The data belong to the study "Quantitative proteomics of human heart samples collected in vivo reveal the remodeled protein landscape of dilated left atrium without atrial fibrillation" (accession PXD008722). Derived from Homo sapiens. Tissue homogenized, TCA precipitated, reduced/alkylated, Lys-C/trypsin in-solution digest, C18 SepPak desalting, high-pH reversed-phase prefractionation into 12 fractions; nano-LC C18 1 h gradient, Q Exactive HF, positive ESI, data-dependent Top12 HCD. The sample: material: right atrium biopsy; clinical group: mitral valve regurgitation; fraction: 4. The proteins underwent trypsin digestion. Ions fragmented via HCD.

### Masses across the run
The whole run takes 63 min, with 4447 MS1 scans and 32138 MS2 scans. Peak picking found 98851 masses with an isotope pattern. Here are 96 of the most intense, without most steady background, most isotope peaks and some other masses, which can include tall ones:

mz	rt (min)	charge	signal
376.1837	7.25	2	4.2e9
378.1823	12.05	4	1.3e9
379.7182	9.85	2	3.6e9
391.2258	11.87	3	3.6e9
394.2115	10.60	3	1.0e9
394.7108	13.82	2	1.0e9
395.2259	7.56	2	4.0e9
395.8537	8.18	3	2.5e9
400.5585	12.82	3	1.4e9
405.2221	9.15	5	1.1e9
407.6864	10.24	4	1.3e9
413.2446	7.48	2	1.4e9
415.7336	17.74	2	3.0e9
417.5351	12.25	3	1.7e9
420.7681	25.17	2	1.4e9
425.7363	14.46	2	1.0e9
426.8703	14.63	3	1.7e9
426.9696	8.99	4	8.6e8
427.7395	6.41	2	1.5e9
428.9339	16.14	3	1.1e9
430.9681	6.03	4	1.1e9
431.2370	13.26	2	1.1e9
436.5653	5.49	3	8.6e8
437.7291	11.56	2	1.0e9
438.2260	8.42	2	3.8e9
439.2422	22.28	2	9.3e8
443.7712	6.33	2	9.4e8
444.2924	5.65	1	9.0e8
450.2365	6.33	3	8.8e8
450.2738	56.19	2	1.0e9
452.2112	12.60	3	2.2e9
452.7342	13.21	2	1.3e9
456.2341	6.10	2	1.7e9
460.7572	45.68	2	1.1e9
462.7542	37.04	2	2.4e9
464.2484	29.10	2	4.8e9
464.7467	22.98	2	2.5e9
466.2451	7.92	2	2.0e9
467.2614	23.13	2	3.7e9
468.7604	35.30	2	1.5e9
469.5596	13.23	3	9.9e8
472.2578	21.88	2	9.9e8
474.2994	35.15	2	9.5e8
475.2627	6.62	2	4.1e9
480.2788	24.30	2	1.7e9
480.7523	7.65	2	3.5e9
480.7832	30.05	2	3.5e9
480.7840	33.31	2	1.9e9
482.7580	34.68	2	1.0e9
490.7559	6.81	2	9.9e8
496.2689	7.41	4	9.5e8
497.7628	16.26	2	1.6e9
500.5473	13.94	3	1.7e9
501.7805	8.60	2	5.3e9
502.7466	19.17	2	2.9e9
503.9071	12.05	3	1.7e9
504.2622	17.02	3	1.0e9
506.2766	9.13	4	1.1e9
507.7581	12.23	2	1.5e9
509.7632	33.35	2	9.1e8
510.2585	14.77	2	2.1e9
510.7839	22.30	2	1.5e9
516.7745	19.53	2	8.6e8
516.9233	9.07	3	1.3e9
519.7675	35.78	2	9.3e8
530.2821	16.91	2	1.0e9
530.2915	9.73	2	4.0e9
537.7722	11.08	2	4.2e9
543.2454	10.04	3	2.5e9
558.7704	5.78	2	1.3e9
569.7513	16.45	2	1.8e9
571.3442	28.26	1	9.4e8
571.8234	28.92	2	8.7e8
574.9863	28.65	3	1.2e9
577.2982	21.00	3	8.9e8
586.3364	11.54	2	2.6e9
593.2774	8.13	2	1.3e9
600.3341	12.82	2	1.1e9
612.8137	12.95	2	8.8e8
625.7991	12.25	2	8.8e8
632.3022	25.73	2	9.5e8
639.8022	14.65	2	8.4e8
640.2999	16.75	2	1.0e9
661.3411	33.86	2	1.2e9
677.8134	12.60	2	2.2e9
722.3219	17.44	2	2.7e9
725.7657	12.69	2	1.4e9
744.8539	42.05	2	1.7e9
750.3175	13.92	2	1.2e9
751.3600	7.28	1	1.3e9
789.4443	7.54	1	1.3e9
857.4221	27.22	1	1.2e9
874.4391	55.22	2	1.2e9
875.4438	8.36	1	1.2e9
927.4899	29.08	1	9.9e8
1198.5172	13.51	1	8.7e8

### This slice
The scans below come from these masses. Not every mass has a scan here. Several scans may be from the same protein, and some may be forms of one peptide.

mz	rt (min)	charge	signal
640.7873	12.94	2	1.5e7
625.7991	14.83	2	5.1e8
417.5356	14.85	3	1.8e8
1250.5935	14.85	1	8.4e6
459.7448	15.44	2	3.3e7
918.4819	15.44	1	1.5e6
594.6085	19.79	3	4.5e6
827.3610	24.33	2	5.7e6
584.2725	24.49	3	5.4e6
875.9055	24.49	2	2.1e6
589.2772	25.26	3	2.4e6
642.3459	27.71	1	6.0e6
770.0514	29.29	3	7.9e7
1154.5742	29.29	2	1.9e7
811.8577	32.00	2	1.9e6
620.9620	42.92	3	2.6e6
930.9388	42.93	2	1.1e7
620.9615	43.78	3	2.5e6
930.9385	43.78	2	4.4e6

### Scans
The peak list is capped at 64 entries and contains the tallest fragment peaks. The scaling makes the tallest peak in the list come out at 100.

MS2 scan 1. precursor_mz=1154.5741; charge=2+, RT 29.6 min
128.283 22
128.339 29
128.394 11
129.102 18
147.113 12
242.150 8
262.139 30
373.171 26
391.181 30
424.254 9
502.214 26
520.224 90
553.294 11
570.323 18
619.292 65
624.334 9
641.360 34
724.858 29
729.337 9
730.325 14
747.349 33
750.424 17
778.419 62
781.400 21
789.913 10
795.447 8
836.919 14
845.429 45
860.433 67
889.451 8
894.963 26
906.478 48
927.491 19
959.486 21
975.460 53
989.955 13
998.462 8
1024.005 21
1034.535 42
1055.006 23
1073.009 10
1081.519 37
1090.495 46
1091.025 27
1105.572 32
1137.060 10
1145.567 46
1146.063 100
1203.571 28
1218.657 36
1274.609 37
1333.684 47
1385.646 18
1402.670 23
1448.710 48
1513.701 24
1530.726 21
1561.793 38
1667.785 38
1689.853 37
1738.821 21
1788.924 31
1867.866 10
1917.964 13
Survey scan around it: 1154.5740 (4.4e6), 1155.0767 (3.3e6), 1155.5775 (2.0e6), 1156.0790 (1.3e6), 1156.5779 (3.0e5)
Sequences that fit:
#1 KALQEAHQQALDDLQVEEDK: 99%
Matched peaks: 147.113 y1 +K, 262.139 y2 +D, 391.181 y3 +E, 520.224 y4 +E, 619.292 y5 +V, 747.349 y6 +Q, 860.433 y7 +L, 975.460 y8 +D, 1090.495 y9 +D, 1203.571 y10 +L, 1274.609 y11 +A, 1402.670 y12 +Q, 1530.726 y13 +Q, 1667.785 y14 +H, 1738.821 y15 +A, 1867.866 y16 +E, 998.462 y17²⁺ +Q, 1055.006 y18²⁺ +L, 570.323 b5, 641.360 b6 +A, 778.419 b7 +H, 906.478 b8 +Q, 1034.535 b9 +Q, 1105.572 b10 +A, 553.294 b10²⁺, 1218.657 b11 +L, 1333.684 b12 +D, 1448.710 b13 +D, 724.858 b13²⁺, 1561.793 b14 +L, 781.400 b14²⁺, 1689.853 b15 +Q, 845.429 b15²⁺, 1788.924 b16 +V, 894.963 b16²⁺, 1917.964 b17 +E, 959.486 b17²⁺, 1024.005 b18²⁺ +E, 1081.519 b19²⁺ +D, 129.102 y1-H2O, 373.171 y3-H2O, 502.214 y4-H2O, 729.337 y6-H2O, 730.325 y6-NH3, 1385.646 y12-NH3, 1513.701 y13-NH3, 989.955 y17-NH3²⁺, 424.254 b4-NH3, 624.334 b6-NH3, 889.451 b8-NH3, 836.919 b15-NH3²⁺, 1073.009 b19-NH3²⁺, 750.424 a7, 1145.567 parent-H2O²⁺, 1146.063 parent-NH3²⁺, 242.150 LQ internal

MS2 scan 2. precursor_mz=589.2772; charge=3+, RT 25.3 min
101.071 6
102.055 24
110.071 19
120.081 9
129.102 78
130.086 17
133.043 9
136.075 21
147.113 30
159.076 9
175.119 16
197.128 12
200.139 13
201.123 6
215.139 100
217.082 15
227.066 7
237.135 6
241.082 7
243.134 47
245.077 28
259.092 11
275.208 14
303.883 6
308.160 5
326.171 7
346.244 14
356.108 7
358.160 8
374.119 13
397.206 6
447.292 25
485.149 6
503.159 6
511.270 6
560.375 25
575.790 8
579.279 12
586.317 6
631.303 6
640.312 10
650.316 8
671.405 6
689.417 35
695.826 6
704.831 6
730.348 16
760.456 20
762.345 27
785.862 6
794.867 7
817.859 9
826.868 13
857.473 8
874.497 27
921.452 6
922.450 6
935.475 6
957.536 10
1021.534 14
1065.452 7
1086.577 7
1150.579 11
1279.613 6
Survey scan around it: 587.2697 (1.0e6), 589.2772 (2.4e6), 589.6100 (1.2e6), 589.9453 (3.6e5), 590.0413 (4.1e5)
Sequences that fit:
#1 LEDEEEM[+15.9949]NAELTAKK: 99%
Matched peaks: 147.113 y1 +K, 275.208 y2 +K, 346.244 y3 +A, 447.292 y4 +T, 560.375 y5 +L, 689.417 y6 +E, 760.456 y7 +A, 874.497 y8 +N, 1021.534 y9 +M[+15.9949], 511.270 y9²⁺, 1150.579 y10 +E, 575.790 y10²⁺, 1279.613 y11 +E, 640.312 y11²⁺, 704.831 y12²⁺ +E, 762.345 y13²⁺ +D, 826.868 y14²⁺ +E, 243.134 b2 +LE, 358.160 b3 +D, 129.102 y1-H2O, 130.086 y1-NH3, 671.405 y6-H2O, 857.473 y8-NH3, 957.536 y9-CH4SO, 1086.577 y10-CH4SO, 631.303 y11-H2O²⁺, 695.826 y12-H2O²⁺, 730.348 y13-CH4SO²⁺, 794.867 y14-CH4SO²⁺, 817.859 y14-H2O²⁺, 215.139 a2, 200.139 AK internal, 217.082 ED-CO internal, 227.066 ED-H2O internal, 241.082 EE-H2O internal, 245.077 ED internal, 259.092 EE internal, 356.108 EDE-H2O internal, 374.119 EDE internal, 503.159 EDEE internal, 102.055 E immonium

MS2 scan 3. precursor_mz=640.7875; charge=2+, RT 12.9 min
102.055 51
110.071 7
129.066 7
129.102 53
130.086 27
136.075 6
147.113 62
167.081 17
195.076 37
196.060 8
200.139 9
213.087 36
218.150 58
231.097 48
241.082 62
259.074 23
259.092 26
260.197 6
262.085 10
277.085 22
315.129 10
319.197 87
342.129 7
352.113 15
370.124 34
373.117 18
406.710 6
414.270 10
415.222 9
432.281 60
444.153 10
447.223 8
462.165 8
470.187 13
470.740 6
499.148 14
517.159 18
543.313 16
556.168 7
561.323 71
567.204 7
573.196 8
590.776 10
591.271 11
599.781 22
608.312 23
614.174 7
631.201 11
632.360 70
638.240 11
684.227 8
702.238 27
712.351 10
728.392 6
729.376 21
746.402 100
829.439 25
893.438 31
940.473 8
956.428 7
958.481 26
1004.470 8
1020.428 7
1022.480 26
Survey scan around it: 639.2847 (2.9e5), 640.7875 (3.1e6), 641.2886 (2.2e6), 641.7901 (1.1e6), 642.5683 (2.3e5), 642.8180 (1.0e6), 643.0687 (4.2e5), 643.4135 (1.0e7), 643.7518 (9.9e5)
Sequences that fit:
#1 EEEM[+15.9949]NAELTAK: 99%
Matched peaks: 147.113 y1 +K, 218.150 y2 +A, 319.197 y3 +T, 432.281 y4 +L, 561.323 y5 +E, 632.360 y6 +A, 746.402 y7 +N, 893.438 y8 +M[+15.9949], 447.223 y8²⁺, 1022.480 y9 +E, 259.092 b2 +EE, 129.102 y1-H2O, 130.086 y1-NH3, 200.139 y2-H2O, 414.270 y4-H2O, 543.313 y5-H2O, 728.392 y7-H2O, 729.376 y7-NH3, 829.439 y8-CH4SO, 415.222 y8-CH4SO²⁺, 958.481 y9-CH4SO, 1004.470 y9-H2O, 241.082 b2-H2O, 370.124 b3-H2O, 517.159 b4-H2O, 631.201 b5-H2O, 702.238 b6-H2O, 102.055 a1, 231.097 a2, 259.074 EM[+15.9949]-H2O internal, 262.085 M[+15.9949]N internal, 277.085 EM[+15.9949] internal, 315.129 NAE internal, 462.165 EM[+15.9949]NA internal

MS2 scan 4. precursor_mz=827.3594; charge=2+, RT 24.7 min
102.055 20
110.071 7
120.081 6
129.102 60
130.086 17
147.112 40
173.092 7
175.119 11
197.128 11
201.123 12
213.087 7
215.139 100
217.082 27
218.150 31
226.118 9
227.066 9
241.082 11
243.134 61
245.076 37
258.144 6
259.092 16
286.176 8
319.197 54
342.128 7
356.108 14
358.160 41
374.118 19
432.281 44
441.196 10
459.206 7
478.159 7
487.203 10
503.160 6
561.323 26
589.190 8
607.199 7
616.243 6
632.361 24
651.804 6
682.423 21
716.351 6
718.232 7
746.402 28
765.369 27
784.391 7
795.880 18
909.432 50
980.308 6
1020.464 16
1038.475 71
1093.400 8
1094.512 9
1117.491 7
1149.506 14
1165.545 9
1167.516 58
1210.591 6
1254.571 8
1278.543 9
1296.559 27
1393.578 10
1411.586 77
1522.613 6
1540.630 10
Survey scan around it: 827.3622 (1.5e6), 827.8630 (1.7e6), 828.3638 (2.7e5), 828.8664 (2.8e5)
Compared with scan 2, this peptide measures about 112.11 Da lighter. Shared peaks include that scan's b2, b3 and y1. Moved by the same mass: that scan's y9 to 909.432 (y8 here), y10 to 1038.475 (y9 here), y11 to 1167.516 (y10 here).
Sequences that fit:
#1 LEDEEEM[+31.9898]NAELTAK: 90%
Matched peaks: 147.112 y1 +K, 218.150 y2 +A, 319.197 y3 +T, 432.281 y4 +L, 561.323 y5 +E, 632.361 y6 +A, 746.402 y7 +N, 909.432 y8 +M[+31.9898], 1038.475 y9 +E, 1167.516 y10 +E, 1296.559 y11 +E, 1411.586 y12 +D, 1540.630 y13 +E, 243.134 b2 +LE, 358.160 b3 +D, 487.203 b4 +E, 616.243 b5 +E, 1093.400 b9, 129.102 y1-H2O, 130.086 y1-NH3, 201.123 y2-NH3, 1020.464 y9-H2O, 1149.506 y10-H2O, 1278.543 y11-H2O, 1393.578 y12-H2O, 1522.613 y13-H2O, 215.139 a2, 459.206 a4, 173.092 TA internal, 217.082 ED-CO internal, 227.066 ED-H2O internal, 241.082 EE-H2O internal, 245.076 ED internal, 259.092 EE internal, 286.176 LTA internal, 356.108 EDE-H2O internal, 374.118 EDE internal, 478.159 EM[+31.9898]NA internal, 503.160 EDEE internal, 102.055 E immonium

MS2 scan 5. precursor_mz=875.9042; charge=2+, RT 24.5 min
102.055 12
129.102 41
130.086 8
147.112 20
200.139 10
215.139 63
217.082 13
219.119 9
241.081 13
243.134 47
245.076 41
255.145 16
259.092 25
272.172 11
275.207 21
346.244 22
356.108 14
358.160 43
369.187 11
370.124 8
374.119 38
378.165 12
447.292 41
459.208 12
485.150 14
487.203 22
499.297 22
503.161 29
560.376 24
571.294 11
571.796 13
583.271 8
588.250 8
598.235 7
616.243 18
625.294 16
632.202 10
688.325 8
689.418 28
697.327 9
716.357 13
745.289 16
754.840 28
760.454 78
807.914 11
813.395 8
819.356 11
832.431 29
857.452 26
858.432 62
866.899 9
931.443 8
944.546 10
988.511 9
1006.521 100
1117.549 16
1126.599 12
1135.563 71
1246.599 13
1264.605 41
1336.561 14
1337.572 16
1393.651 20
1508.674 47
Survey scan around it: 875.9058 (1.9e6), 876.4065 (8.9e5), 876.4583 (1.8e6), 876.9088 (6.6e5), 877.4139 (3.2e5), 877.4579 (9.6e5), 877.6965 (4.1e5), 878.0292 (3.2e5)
Against scan 2, this peptide measures about 15.02 Da lighter. Shared peaks include scan 2's b3, y1, y2, y3, y4, y5, y6 and y7. Moved by the same mass, divided by the ion's charge: that scan's y9 to 1006.521, y10 to 1135.563, y11 to 1264.605, y12²⁺ to 697.327, y13²⁺ to 754.840.
Sequences that fit:
#1 LEDEEEMN[+0.9840]AELTAKK: 99%
Matched peaks: 147.112 y1 +K, 275.207 y2 +K, 346.244 y3 +A, 447.292 y4 +T, 560.376 y5 +L, 689.418 y6 +E, 760.454 y7 +A, 1006.521 y9 +MN[+0.9840], 1135.563 y10 +E, 1264.605 y11 +E, 1393.651 y12 +E, 697.327 y12²⁺, 1508.674 y13 +D, 754.840 y13²⁺, 819.356 y14²⁺ +E, 243.134 b2 +LE, 358.160 b3 +D, 487.203 b4 +E, 616.243 b5 +E, 745.289 b6 +E, 129.102 y1-H2O, 130.086 y1-NH3, 988.511 y9-H2O, 1117.549 y10-H2O, 1246.599 y11-H2O, 688.325 y12-H2O²⁺, 598.235 b5-H2O, 215.139 a2, 459.208 a4, 588.250 a5, 866.899 parent-H2O²⁺, 200.139 AK internal, 217.082 ED-CO internal, 241.081 EE-H2O internal, 245.076 ED internal, 259.092 EE internal, 356.108 EDE-H2O internal, 374.119 EDE internal, 503.161 EDEE internal, 102.055 E immonium

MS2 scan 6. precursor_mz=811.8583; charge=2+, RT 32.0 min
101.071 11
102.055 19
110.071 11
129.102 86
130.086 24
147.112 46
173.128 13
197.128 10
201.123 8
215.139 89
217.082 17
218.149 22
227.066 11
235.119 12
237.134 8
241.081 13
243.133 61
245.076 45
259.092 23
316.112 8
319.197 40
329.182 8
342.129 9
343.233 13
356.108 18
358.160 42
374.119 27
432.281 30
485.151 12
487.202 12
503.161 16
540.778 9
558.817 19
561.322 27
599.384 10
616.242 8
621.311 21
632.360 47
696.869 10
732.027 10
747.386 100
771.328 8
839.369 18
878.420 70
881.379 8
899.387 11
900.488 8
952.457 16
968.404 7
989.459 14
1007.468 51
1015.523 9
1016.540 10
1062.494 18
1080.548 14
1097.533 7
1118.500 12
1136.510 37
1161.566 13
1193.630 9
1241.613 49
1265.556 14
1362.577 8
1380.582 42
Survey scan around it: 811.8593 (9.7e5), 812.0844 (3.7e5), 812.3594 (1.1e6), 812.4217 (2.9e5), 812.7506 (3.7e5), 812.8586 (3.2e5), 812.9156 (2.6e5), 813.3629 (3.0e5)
Relative to scan 5, the neutral mass is about 128.09 Da lighter. Shared peaks include scan 5's b2, b3, b4, b5 and y1. Shifted by that mass: scan 5's y3 to 218.149 (y2 here), y4 to 319.197 (y3 here), y5 to 432.281 (y4 here), y6 to 561.322 (y5 here), y7 to 632.360 (y6 here).
Sequences that fit:
#1 LEDEEEMN[+0.9840]AELTAK: 99%
Matched peaks: 147.112 y1 +K, 218.149 y2 +A, 319.197 y3 +T, 432.281 y4 +L, 561.322 y5 +E, 632.360 y6 +A, 747.386 y7 +N[+0.9840], 878.420 y8 +M, 1007.468 y9 +E, 1136.510 y10 +E, 1265.556 y11 +E, 1380.582 y12 +D, 243.133 b2 +LE, 358.160 b3 +D, 487.202 b4 +E, 616.242 b5 +E, 129.102 y1-H2O, 130.086 y1-NH3, 201.123 y2-NH3, 989.459 y9-H2O, 1118.500 y10-H2O, 1362.577 y12-H2O, 215.139 a2, 217.082 ED-CO internal, 227.066 ED-H2O internal, 241.081 EE-H2O internal, 245.076 ED internal, 259.092 EE internal, 316.112 N[+0.9840]AE internal, 356.108 EDE-H2O internal, 374.119 EDE internal, 503.161 EDEE internal, 102.055 E immonium

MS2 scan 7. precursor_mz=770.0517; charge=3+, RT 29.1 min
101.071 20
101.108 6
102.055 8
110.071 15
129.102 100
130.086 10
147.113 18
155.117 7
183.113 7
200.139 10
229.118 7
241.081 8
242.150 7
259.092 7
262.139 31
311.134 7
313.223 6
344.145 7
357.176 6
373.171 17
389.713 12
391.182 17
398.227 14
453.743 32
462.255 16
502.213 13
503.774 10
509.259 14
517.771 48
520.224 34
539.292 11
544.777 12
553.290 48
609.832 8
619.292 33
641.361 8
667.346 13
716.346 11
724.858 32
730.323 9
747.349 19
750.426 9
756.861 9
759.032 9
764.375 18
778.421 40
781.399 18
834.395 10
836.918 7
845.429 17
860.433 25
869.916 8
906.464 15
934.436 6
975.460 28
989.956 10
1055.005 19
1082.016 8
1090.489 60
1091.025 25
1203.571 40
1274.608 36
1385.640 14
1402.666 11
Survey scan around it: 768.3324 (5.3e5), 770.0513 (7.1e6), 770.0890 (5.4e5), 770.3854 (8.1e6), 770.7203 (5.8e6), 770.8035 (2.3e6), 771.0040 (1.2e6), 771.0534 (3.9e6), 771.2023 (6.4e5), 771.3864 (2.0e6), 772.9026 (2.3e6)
Same neutral mass as scan 1, in a different charge state. The peaks in common include scan 1's y6, y7, y8, y9, y10, y11, y12 and y18²⁺.
Sequences that fit:
#1 KALQEAHQQALDDLQVEEDK: 99%
Matched peaks: 147.113 y1 +K, 262.139 y2 +D, 391.182 y3 +E, 520.224 y4 +E, 619.292 y5 +V, 747.349 y6 +Q, 860.433 y7 +L, 975.460 y8 +D, 1090.489 y9 +D, 1203.571 y10 +L, 1274.608 y11 +A, 1402.666 y12 +Q, 834.395 y14²⁺ +HQ, 869.916 y15²⁺ +A, 934.436 y16²⁺ +E, 1055.005 y18²⁺ +LQ, 200.139 b2 +KA, 313.223 b3 +L, 641.361 b6 +QEA, 778.421 b7 +H, 389.713 b7²⁺, 453.743 b8²⁺ +Q, 517.771 b9²⁺ +Q, 553.290 b10²⁺ +A, 609.832 b11²⁺ +L, 667.346 b12²⁺ +D, 724.858 b13²⁺ +D, 781.399 b14²⁺ +L, 845.429 b15²⁺ +Q, 129.102 y1-H2O, 130.086 y1-NH3, 373.171 y3-H2O, 502.213 y4-H2O, 730.323 y6-NH3, 1385.640 y12-NH3, 756.861 y13-H2O²⁺, 989.956 y17-NH3²⁺, 1082.016 y19-NH3²⁺, 183.113 b2-NH3, 509.259 b9-NH3²⁺, 544.777 b10-NH3²⁺, 716.346 b13-NH3²⁺, 836.918 b15-NH3²⁺, 101.108 a1, 750.426 a7, 764.375 parent-NH3³⁺, 229.118 LD internal, 241.081 EE-H2O internal, 242.150 LQ internal, 259.092 EE internal, 344.145 LDD internal, 357.176 DLQ internal, 101.071 Q immonium, 102.055 E immonium, 110.071 H immonium

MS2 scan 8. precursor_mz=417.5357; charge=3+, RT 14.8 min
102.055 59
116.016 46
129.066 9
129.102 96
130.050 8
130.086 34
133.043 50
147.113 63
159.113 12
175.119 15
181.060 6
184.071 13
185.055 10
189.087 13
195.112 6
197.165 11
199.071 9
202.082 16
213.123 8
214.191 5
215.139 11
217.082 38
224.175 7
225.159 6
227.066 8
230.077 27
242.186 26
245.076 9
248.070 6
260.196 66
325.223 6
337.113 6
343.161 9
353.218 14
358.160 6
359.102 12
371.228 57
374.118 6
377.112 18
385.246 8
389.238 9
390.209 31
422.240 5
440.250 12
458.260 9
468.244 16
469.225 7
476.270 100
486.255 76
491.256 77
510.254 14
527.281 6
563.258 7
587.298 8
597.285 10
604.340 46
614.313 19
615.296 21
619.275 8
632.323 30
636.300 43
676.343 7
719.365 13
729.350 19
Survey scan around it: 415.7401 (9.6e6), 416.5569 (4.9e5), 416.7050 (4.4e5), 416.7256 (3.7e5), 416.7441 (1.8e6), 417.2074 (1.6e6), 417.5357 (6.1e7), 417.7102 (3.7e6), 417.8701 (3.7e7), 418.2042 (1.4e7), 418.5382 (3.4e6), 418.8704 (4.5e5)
Sequences that fit:
#1 KLEDEC[+57.0215]SELK: 99%
Matched peaks: 147.113 y1 +K, 260.196 y2 +L, 389.238 y3 +E, 476.270 y4 +S, 636.300 y5 +C[+57.0215], 242.186 b2 +KL, 371.228 b3 +E, 486.255 b4 +D, 615.296 b5 +E, 129.102 y1-H2O, 130.086 y1-NH3, 458.260 y4-H2O, 619.275 y5-NH3, 224.175 b2-H2O, 225.159 b2-NH3, 353.218 b3-H2O, 468.244 b4-H2O, 469.225 b4-NH3, 597.285 b5-H2O, 214.191 a2, 189.087 SE-CO internal, 199.071 SE-H2O internal, 217.082 SE internal, 227.066 ED-H2O internal, 245.076 ED internal, 248.070 C[+57.0215]S internal, 358.160 LED internal, 359.102 EC[+57.0215]S-H2O internal, 374.118 EDE internal, 377.112 EC[+57.0215]S internal, 102.055 E immonium, 133.043 C(cam) immonium

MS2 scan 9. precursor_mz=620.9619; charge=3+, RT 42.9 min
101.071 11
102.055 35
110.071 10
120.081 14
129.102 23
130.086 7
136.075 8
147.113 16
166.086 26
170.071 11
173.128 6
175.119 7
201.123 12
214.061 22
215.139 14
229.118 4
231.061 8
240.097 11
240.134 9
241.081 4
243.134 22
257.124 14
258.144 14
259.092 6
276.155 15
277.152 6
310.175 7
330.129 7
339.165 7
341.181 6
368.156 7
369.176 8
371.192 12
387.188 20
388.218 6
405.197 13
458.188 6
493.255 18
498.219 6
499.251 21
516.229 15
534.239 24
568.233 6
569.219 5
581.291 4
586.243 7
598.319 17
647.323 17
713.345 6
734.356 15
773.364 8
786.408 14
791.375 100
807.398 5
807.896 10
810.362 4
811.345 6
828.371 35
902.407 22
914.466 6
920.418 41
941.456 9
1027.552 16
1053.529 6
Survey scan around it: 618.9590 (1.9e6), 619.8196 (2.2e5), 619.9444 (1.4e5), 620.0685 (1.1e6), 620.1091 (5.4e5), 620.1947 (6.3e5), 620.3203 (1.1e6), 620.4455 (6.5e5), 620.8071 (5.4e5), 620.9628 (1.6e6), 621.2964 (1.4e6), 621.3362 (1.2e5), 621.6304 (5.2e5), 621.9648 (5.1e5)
Sequences that fit:
#1 LEQQVDDLEGSLEQ[+0.9840]EK: 99%
Matched peaks: 147.113 y1 +K, 276.155 y2 +E, 405.197 y3 +Q[+0.9840], 534.239 y4 +E, 647.323 y5 +L, 734.356 y6 +S, 791.375 y7 +G, 920.418 y8 +E, 243.134 b2 +LE, 371.192 b3 +Q, 499.251 b4 +Q, 598.319 b5 +V, 713.345 b6 +D, 828.371 b7 +D, 941.456 b8 +L, 129.102 y1-H2O, 130.086 y1-NH3, 258.144 y2-H2O, 387.188 y3-H2O, 516.229 y4-H2O, 773.364 y7-H2O, 902.407 y8-H2O, 581.291 b5-NH3, 810.362 b7-H2O, 811.345 b7-NH3, 215.139 a2, 173.128 SL-CO internal, 201.123 SL internal, 229.118 DL internal, 231.061 DD internal, 241.081 EQ[+0.9840]-H2O internal, 257.124 QQ internal, 259.092 EQ[+0.9840] internal, 330.129 VDD internal, 458.188 QVDD internal, 101.071 Q immonium, 102.055 E immonium

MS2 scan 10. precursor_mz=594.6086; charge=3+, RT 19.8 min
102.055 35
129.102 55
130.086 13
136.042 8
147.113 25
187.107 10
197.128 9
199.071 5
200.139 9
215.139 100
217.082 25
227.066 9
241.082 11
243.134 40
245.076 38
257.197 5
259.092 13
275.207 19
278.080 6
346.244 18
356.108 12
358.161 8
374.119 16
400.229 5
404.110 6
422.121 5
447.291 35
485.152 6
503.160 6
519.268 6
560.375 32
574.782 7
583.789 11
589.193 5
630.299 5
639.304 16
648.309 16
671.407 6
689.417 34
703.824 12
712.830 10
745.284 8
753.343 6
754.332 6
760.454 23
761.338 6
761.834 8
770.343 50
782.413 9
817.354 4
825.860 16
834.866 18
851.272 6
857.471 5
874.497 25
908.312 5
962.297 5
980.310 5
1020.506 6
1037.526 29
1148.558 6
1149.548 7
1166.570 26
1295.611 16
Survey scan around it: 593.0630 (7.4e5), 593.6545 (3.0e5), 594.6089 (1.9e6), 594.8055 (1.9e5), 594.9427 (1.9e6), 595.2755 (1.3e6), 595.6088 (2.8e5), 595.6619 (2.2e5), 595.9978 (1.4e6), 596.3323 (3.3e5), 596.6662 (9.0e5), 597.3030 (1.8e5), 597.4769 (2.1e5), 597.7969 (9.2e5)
Relative to scan 4, this peptide measures about 128.10 Da heavier. The peaks in common include scan 4's b2, b3 and y1. Moved by the same mass: that scan's y2 to 346.244 (y3 here), y3 to 447.291 (y4 here), y4 to 560.375 (y5 here), y5 to 689.417 (y6 here), y6 to 760.454 (y7 here).
Sequences that fit:
#1 LEDEEEM[+31.9898]NAELTAKK: 90%
Matched peaks: 147.113 y1 +K, 275.207 y2 +K, 346.244 y3 +A, 447.291 y4 +T, 560.375 y5 +L, 689.417 y6 +E, 760.454 y7 +A, 874.497 y8 +N, 1037.526 y9 +M[+31.9898], 519.268 y9²⁺, 1166.570 y10 +E, 583.789 y10²⁺, 1295.611 y11 +E, 648.309 y11²⁺, 712.830 y12²⁺ +E, 770.343 y13²⁺ +D, 834.866 y14²⁺ +E, 243.134 b2 +LE, 358.161 b3 +D, 745.284 b6 +EEE, 908.312 b7 +M[+31.9898], 129.102 y1-H2O, 130.086 y1-NH3, 257.197 y2-H2O, 671.407 y6-H2O, 857.471 y8-NH3, 1020.506 y9-NH3, 1148.558 y10-H2O, 1149.548 y10-NH3, 574.782 y10-H2O²⁺, 639.304 y11-H2O²⁺, 703.824 y12-H2O²⁺, 761.338 y13-H2O²⁺, 761.834 y13-NH3²⁺, 825.860 y14-H2O²⁺, 215.139 a2, 200.139 AK internal, 217.082 ED-CO internal, 227.066 ED-H2O internal, 241.082 EE-H2O internal, 245.076 ED internal, 259.092 EE internal, 278.080 M[+31.9898]N internal, 356.108 EDE-H2O internal, 374.119 EDE internal, 404.110 EEM[+31.9898]-H2O internal, 422.121 EEM[+31.9898] internal, 503.160 EDEE internal, 102.055 E immonium

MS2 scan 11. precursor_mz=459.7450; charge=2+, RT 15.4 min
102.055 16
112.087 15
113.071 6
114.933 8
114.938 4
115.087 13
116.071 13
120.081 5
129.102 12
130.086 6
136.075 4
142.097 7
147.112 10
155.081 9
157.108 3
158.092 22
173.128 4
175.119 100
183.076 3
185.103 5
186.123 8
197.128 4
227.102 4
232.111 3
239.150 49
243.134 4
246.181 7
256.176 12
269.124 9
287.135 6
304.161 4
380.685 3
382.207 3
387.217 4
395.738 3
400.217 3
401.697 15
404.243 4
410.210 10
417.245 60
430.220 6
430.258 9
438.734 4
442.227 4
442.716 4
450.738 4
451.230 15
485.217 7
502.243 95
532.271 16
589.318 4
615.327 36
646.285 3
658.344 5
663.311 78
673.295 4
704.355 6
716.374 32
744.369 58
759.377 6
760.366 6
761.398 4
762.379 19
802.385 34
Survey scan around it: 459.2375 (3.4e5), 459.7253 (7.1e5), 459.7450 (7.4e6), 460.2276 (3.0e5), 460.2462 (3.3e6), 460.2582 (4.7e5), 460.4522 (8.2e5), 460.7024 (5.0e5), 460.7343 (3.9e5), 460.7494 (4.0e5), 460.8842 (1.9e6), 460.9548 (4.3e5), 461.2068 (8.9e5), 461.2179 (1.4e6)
Sequences that fit:
#1 VRMDLER: 99%
Matched peaks: 175.119 y1 +R, 304.161 y2 +E, 417.245 y3 +L, 532.271 y4 +D, 663.311 y5 +M, 410.210 y6²⁺ +R, 256.176 b2 +VR, 387.217 b3 +M, 502.243 b4 +D, 615.327 b5 +L, 744.369 b6 +E, 157.108 y1-H2O, 158.092 y1-NH3, 287.135 y2-NH3, 400.217 y3-NH3, 646.285 y5-NH3, 802.385 y6-NH3, 401.697 y6-NH3²⁺, 239.150 b2-NH3, 485.217 b4-NH3, 716.374 a6, 450.738 parent-H2O²⁺, 451.230 parent-NH3²⁺, 243.134 LE internal, 102.055 E immonium, 112.087 R-NH3 immonium

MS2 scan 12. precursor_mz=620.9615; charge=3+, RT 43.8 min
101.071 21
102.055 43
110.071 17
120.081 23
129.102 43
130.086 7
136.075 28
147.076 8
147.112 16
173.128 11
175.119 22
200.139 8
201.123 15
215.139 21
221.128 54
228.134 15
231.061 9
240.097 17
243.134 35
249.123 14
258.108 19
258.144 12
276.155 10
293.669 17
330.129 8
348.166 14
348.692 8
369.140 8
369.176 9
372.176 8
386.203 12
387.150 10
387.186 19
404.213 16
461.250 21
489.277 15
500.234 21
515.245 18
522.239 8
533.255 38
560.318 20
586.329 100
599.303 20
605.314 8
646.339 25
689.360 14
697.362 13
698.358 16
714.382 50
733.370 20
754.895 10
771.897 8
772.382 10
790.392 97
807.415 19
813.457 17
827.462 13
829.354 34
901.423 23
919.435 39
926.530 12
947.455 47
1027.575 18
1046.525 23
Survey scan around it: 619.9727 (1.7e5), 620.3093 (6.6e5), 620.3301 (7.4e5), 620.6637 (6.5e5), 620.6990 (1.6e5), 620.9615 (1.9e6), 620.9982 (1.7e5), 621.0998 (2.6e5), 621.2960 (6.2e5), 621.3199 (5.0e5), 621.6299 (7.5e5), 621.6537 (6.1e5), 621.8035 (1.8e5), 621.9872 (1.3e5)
The same precursor as scan 9. A modification may sit on another residue here, which would move the fragments between the two sites. Shared peaks include that scan's b2, y1 and y2.
Sequences that fit:
#1 LEQ[+0.9840]QVDDLEGSLEQEK: 95%
#2 LEQQ[+0.9840]VDDLEGSLEQEK: 5%
Matched peaks, taking the likeliest candidate: 147.112 y1 +K, 276.155 y2 +E, 404.213 y3 +Q, 533.255 y4 +E, 646.339 y5 +L, 733.370 y6 +S, 790.392 y7 +G, 919.435 y8 +E, 243.134 b2 +LE, 372.176 b3 +Q[+0.9840], 500.234 b4 +Q, 599.303 b5 +V, 829.354 b7 +DD, 129.102 y1-H2O, 130.086 y1-NH3, 258.144 y2-H2O, 386.203 y3-H2O, 387.186 y3-NH3, 515.245 y4-H2O, 772.382 y7-H2O, 901.423 y8-H2O, 215.139 a2, 330.129 VDD internal, 369.140 EQ[+0.9840]Q-H2O internal, 387.150 EQ[+0.9840]Q internal, 101.071 Q immonium, 102.055 E immonium

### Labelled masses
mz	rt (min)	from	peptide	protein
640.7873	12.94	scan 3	EEEM[+15.9949]NAELTAK	MYH6 (or a close relative)
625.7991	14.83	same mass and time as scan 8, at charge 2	KLEDEC[+57.0215]SELK	MYH6 (or a close relative)
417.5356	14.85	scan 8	KLEDEC[+57.0215]SELK	MYH6 (or a close relative)
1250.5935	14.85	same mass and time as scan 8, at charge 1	KLEDEC[+57.0215]SELK	MYH6 (or a close relative)
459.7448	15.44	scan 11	VRMDLER	MYH6 (or a close relative)
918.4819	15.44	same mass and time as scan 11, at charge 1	VRMDLER	MYH6 (or a close relative)
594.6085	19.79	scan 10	LEDEEEM[+31.9898]NAELTAKK	MYH6 (or a close relative)
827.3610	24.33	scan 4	LEDEEEM[+31.9898]NAELTAK	MYH6 (or a close relative)
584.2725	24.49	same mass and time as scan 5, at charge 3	LEDEEEMN[+0.9840]AELTAKK	MYH6 (or a close relative)
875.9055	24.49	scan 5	LEDEEEMN[+0.9840]AELTAKK	MYH6 (or a close relative)
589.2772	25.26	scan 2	LEDEEEM[+15.9949]NAELTAKK	MYH6 (or a close relative)
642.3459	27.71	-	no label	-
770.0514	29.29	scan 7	KALQEAHQQALDDLQVEEDK	MYH6
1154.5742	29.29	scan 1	KALQEAHQQALDDLQVEEDK	MYH6
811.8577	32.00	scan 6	LEDEEEMN[+0.9840]AELTAK	MYH6 (or a close relative)
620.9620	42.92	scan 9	LEQQVDDLEGSLEQ[+0.9840]EK	MYH6 (or a close relative)
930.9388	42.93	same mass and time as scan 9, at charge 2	LEQQVDDLEGSLEQ[+0.9840]EK	MYH6 (or a close relative)
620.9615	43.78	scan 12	LEQ[+0.9840]QVDDLEGSLEQEK (site uncertain)	MYH6 (or a close relative)
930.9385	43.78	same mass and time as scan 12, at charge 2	LEQ[+0.9840]QVDDLEGSLEQEK (site uncertain)	MYH6 (or a close relative)

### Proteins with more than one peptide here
- Scans 1, 2, 3, 4, 5, 6, 7, 8, 9, 10, 11 and 12: 7 peptides of Myosin-6 (MYH6, P13533). These scans cover residues 928-942, 944-953, 999-1018, 1029-1044 and 1046-1052 of its 1939 residues. 6 of the peptides could also come from a close relative.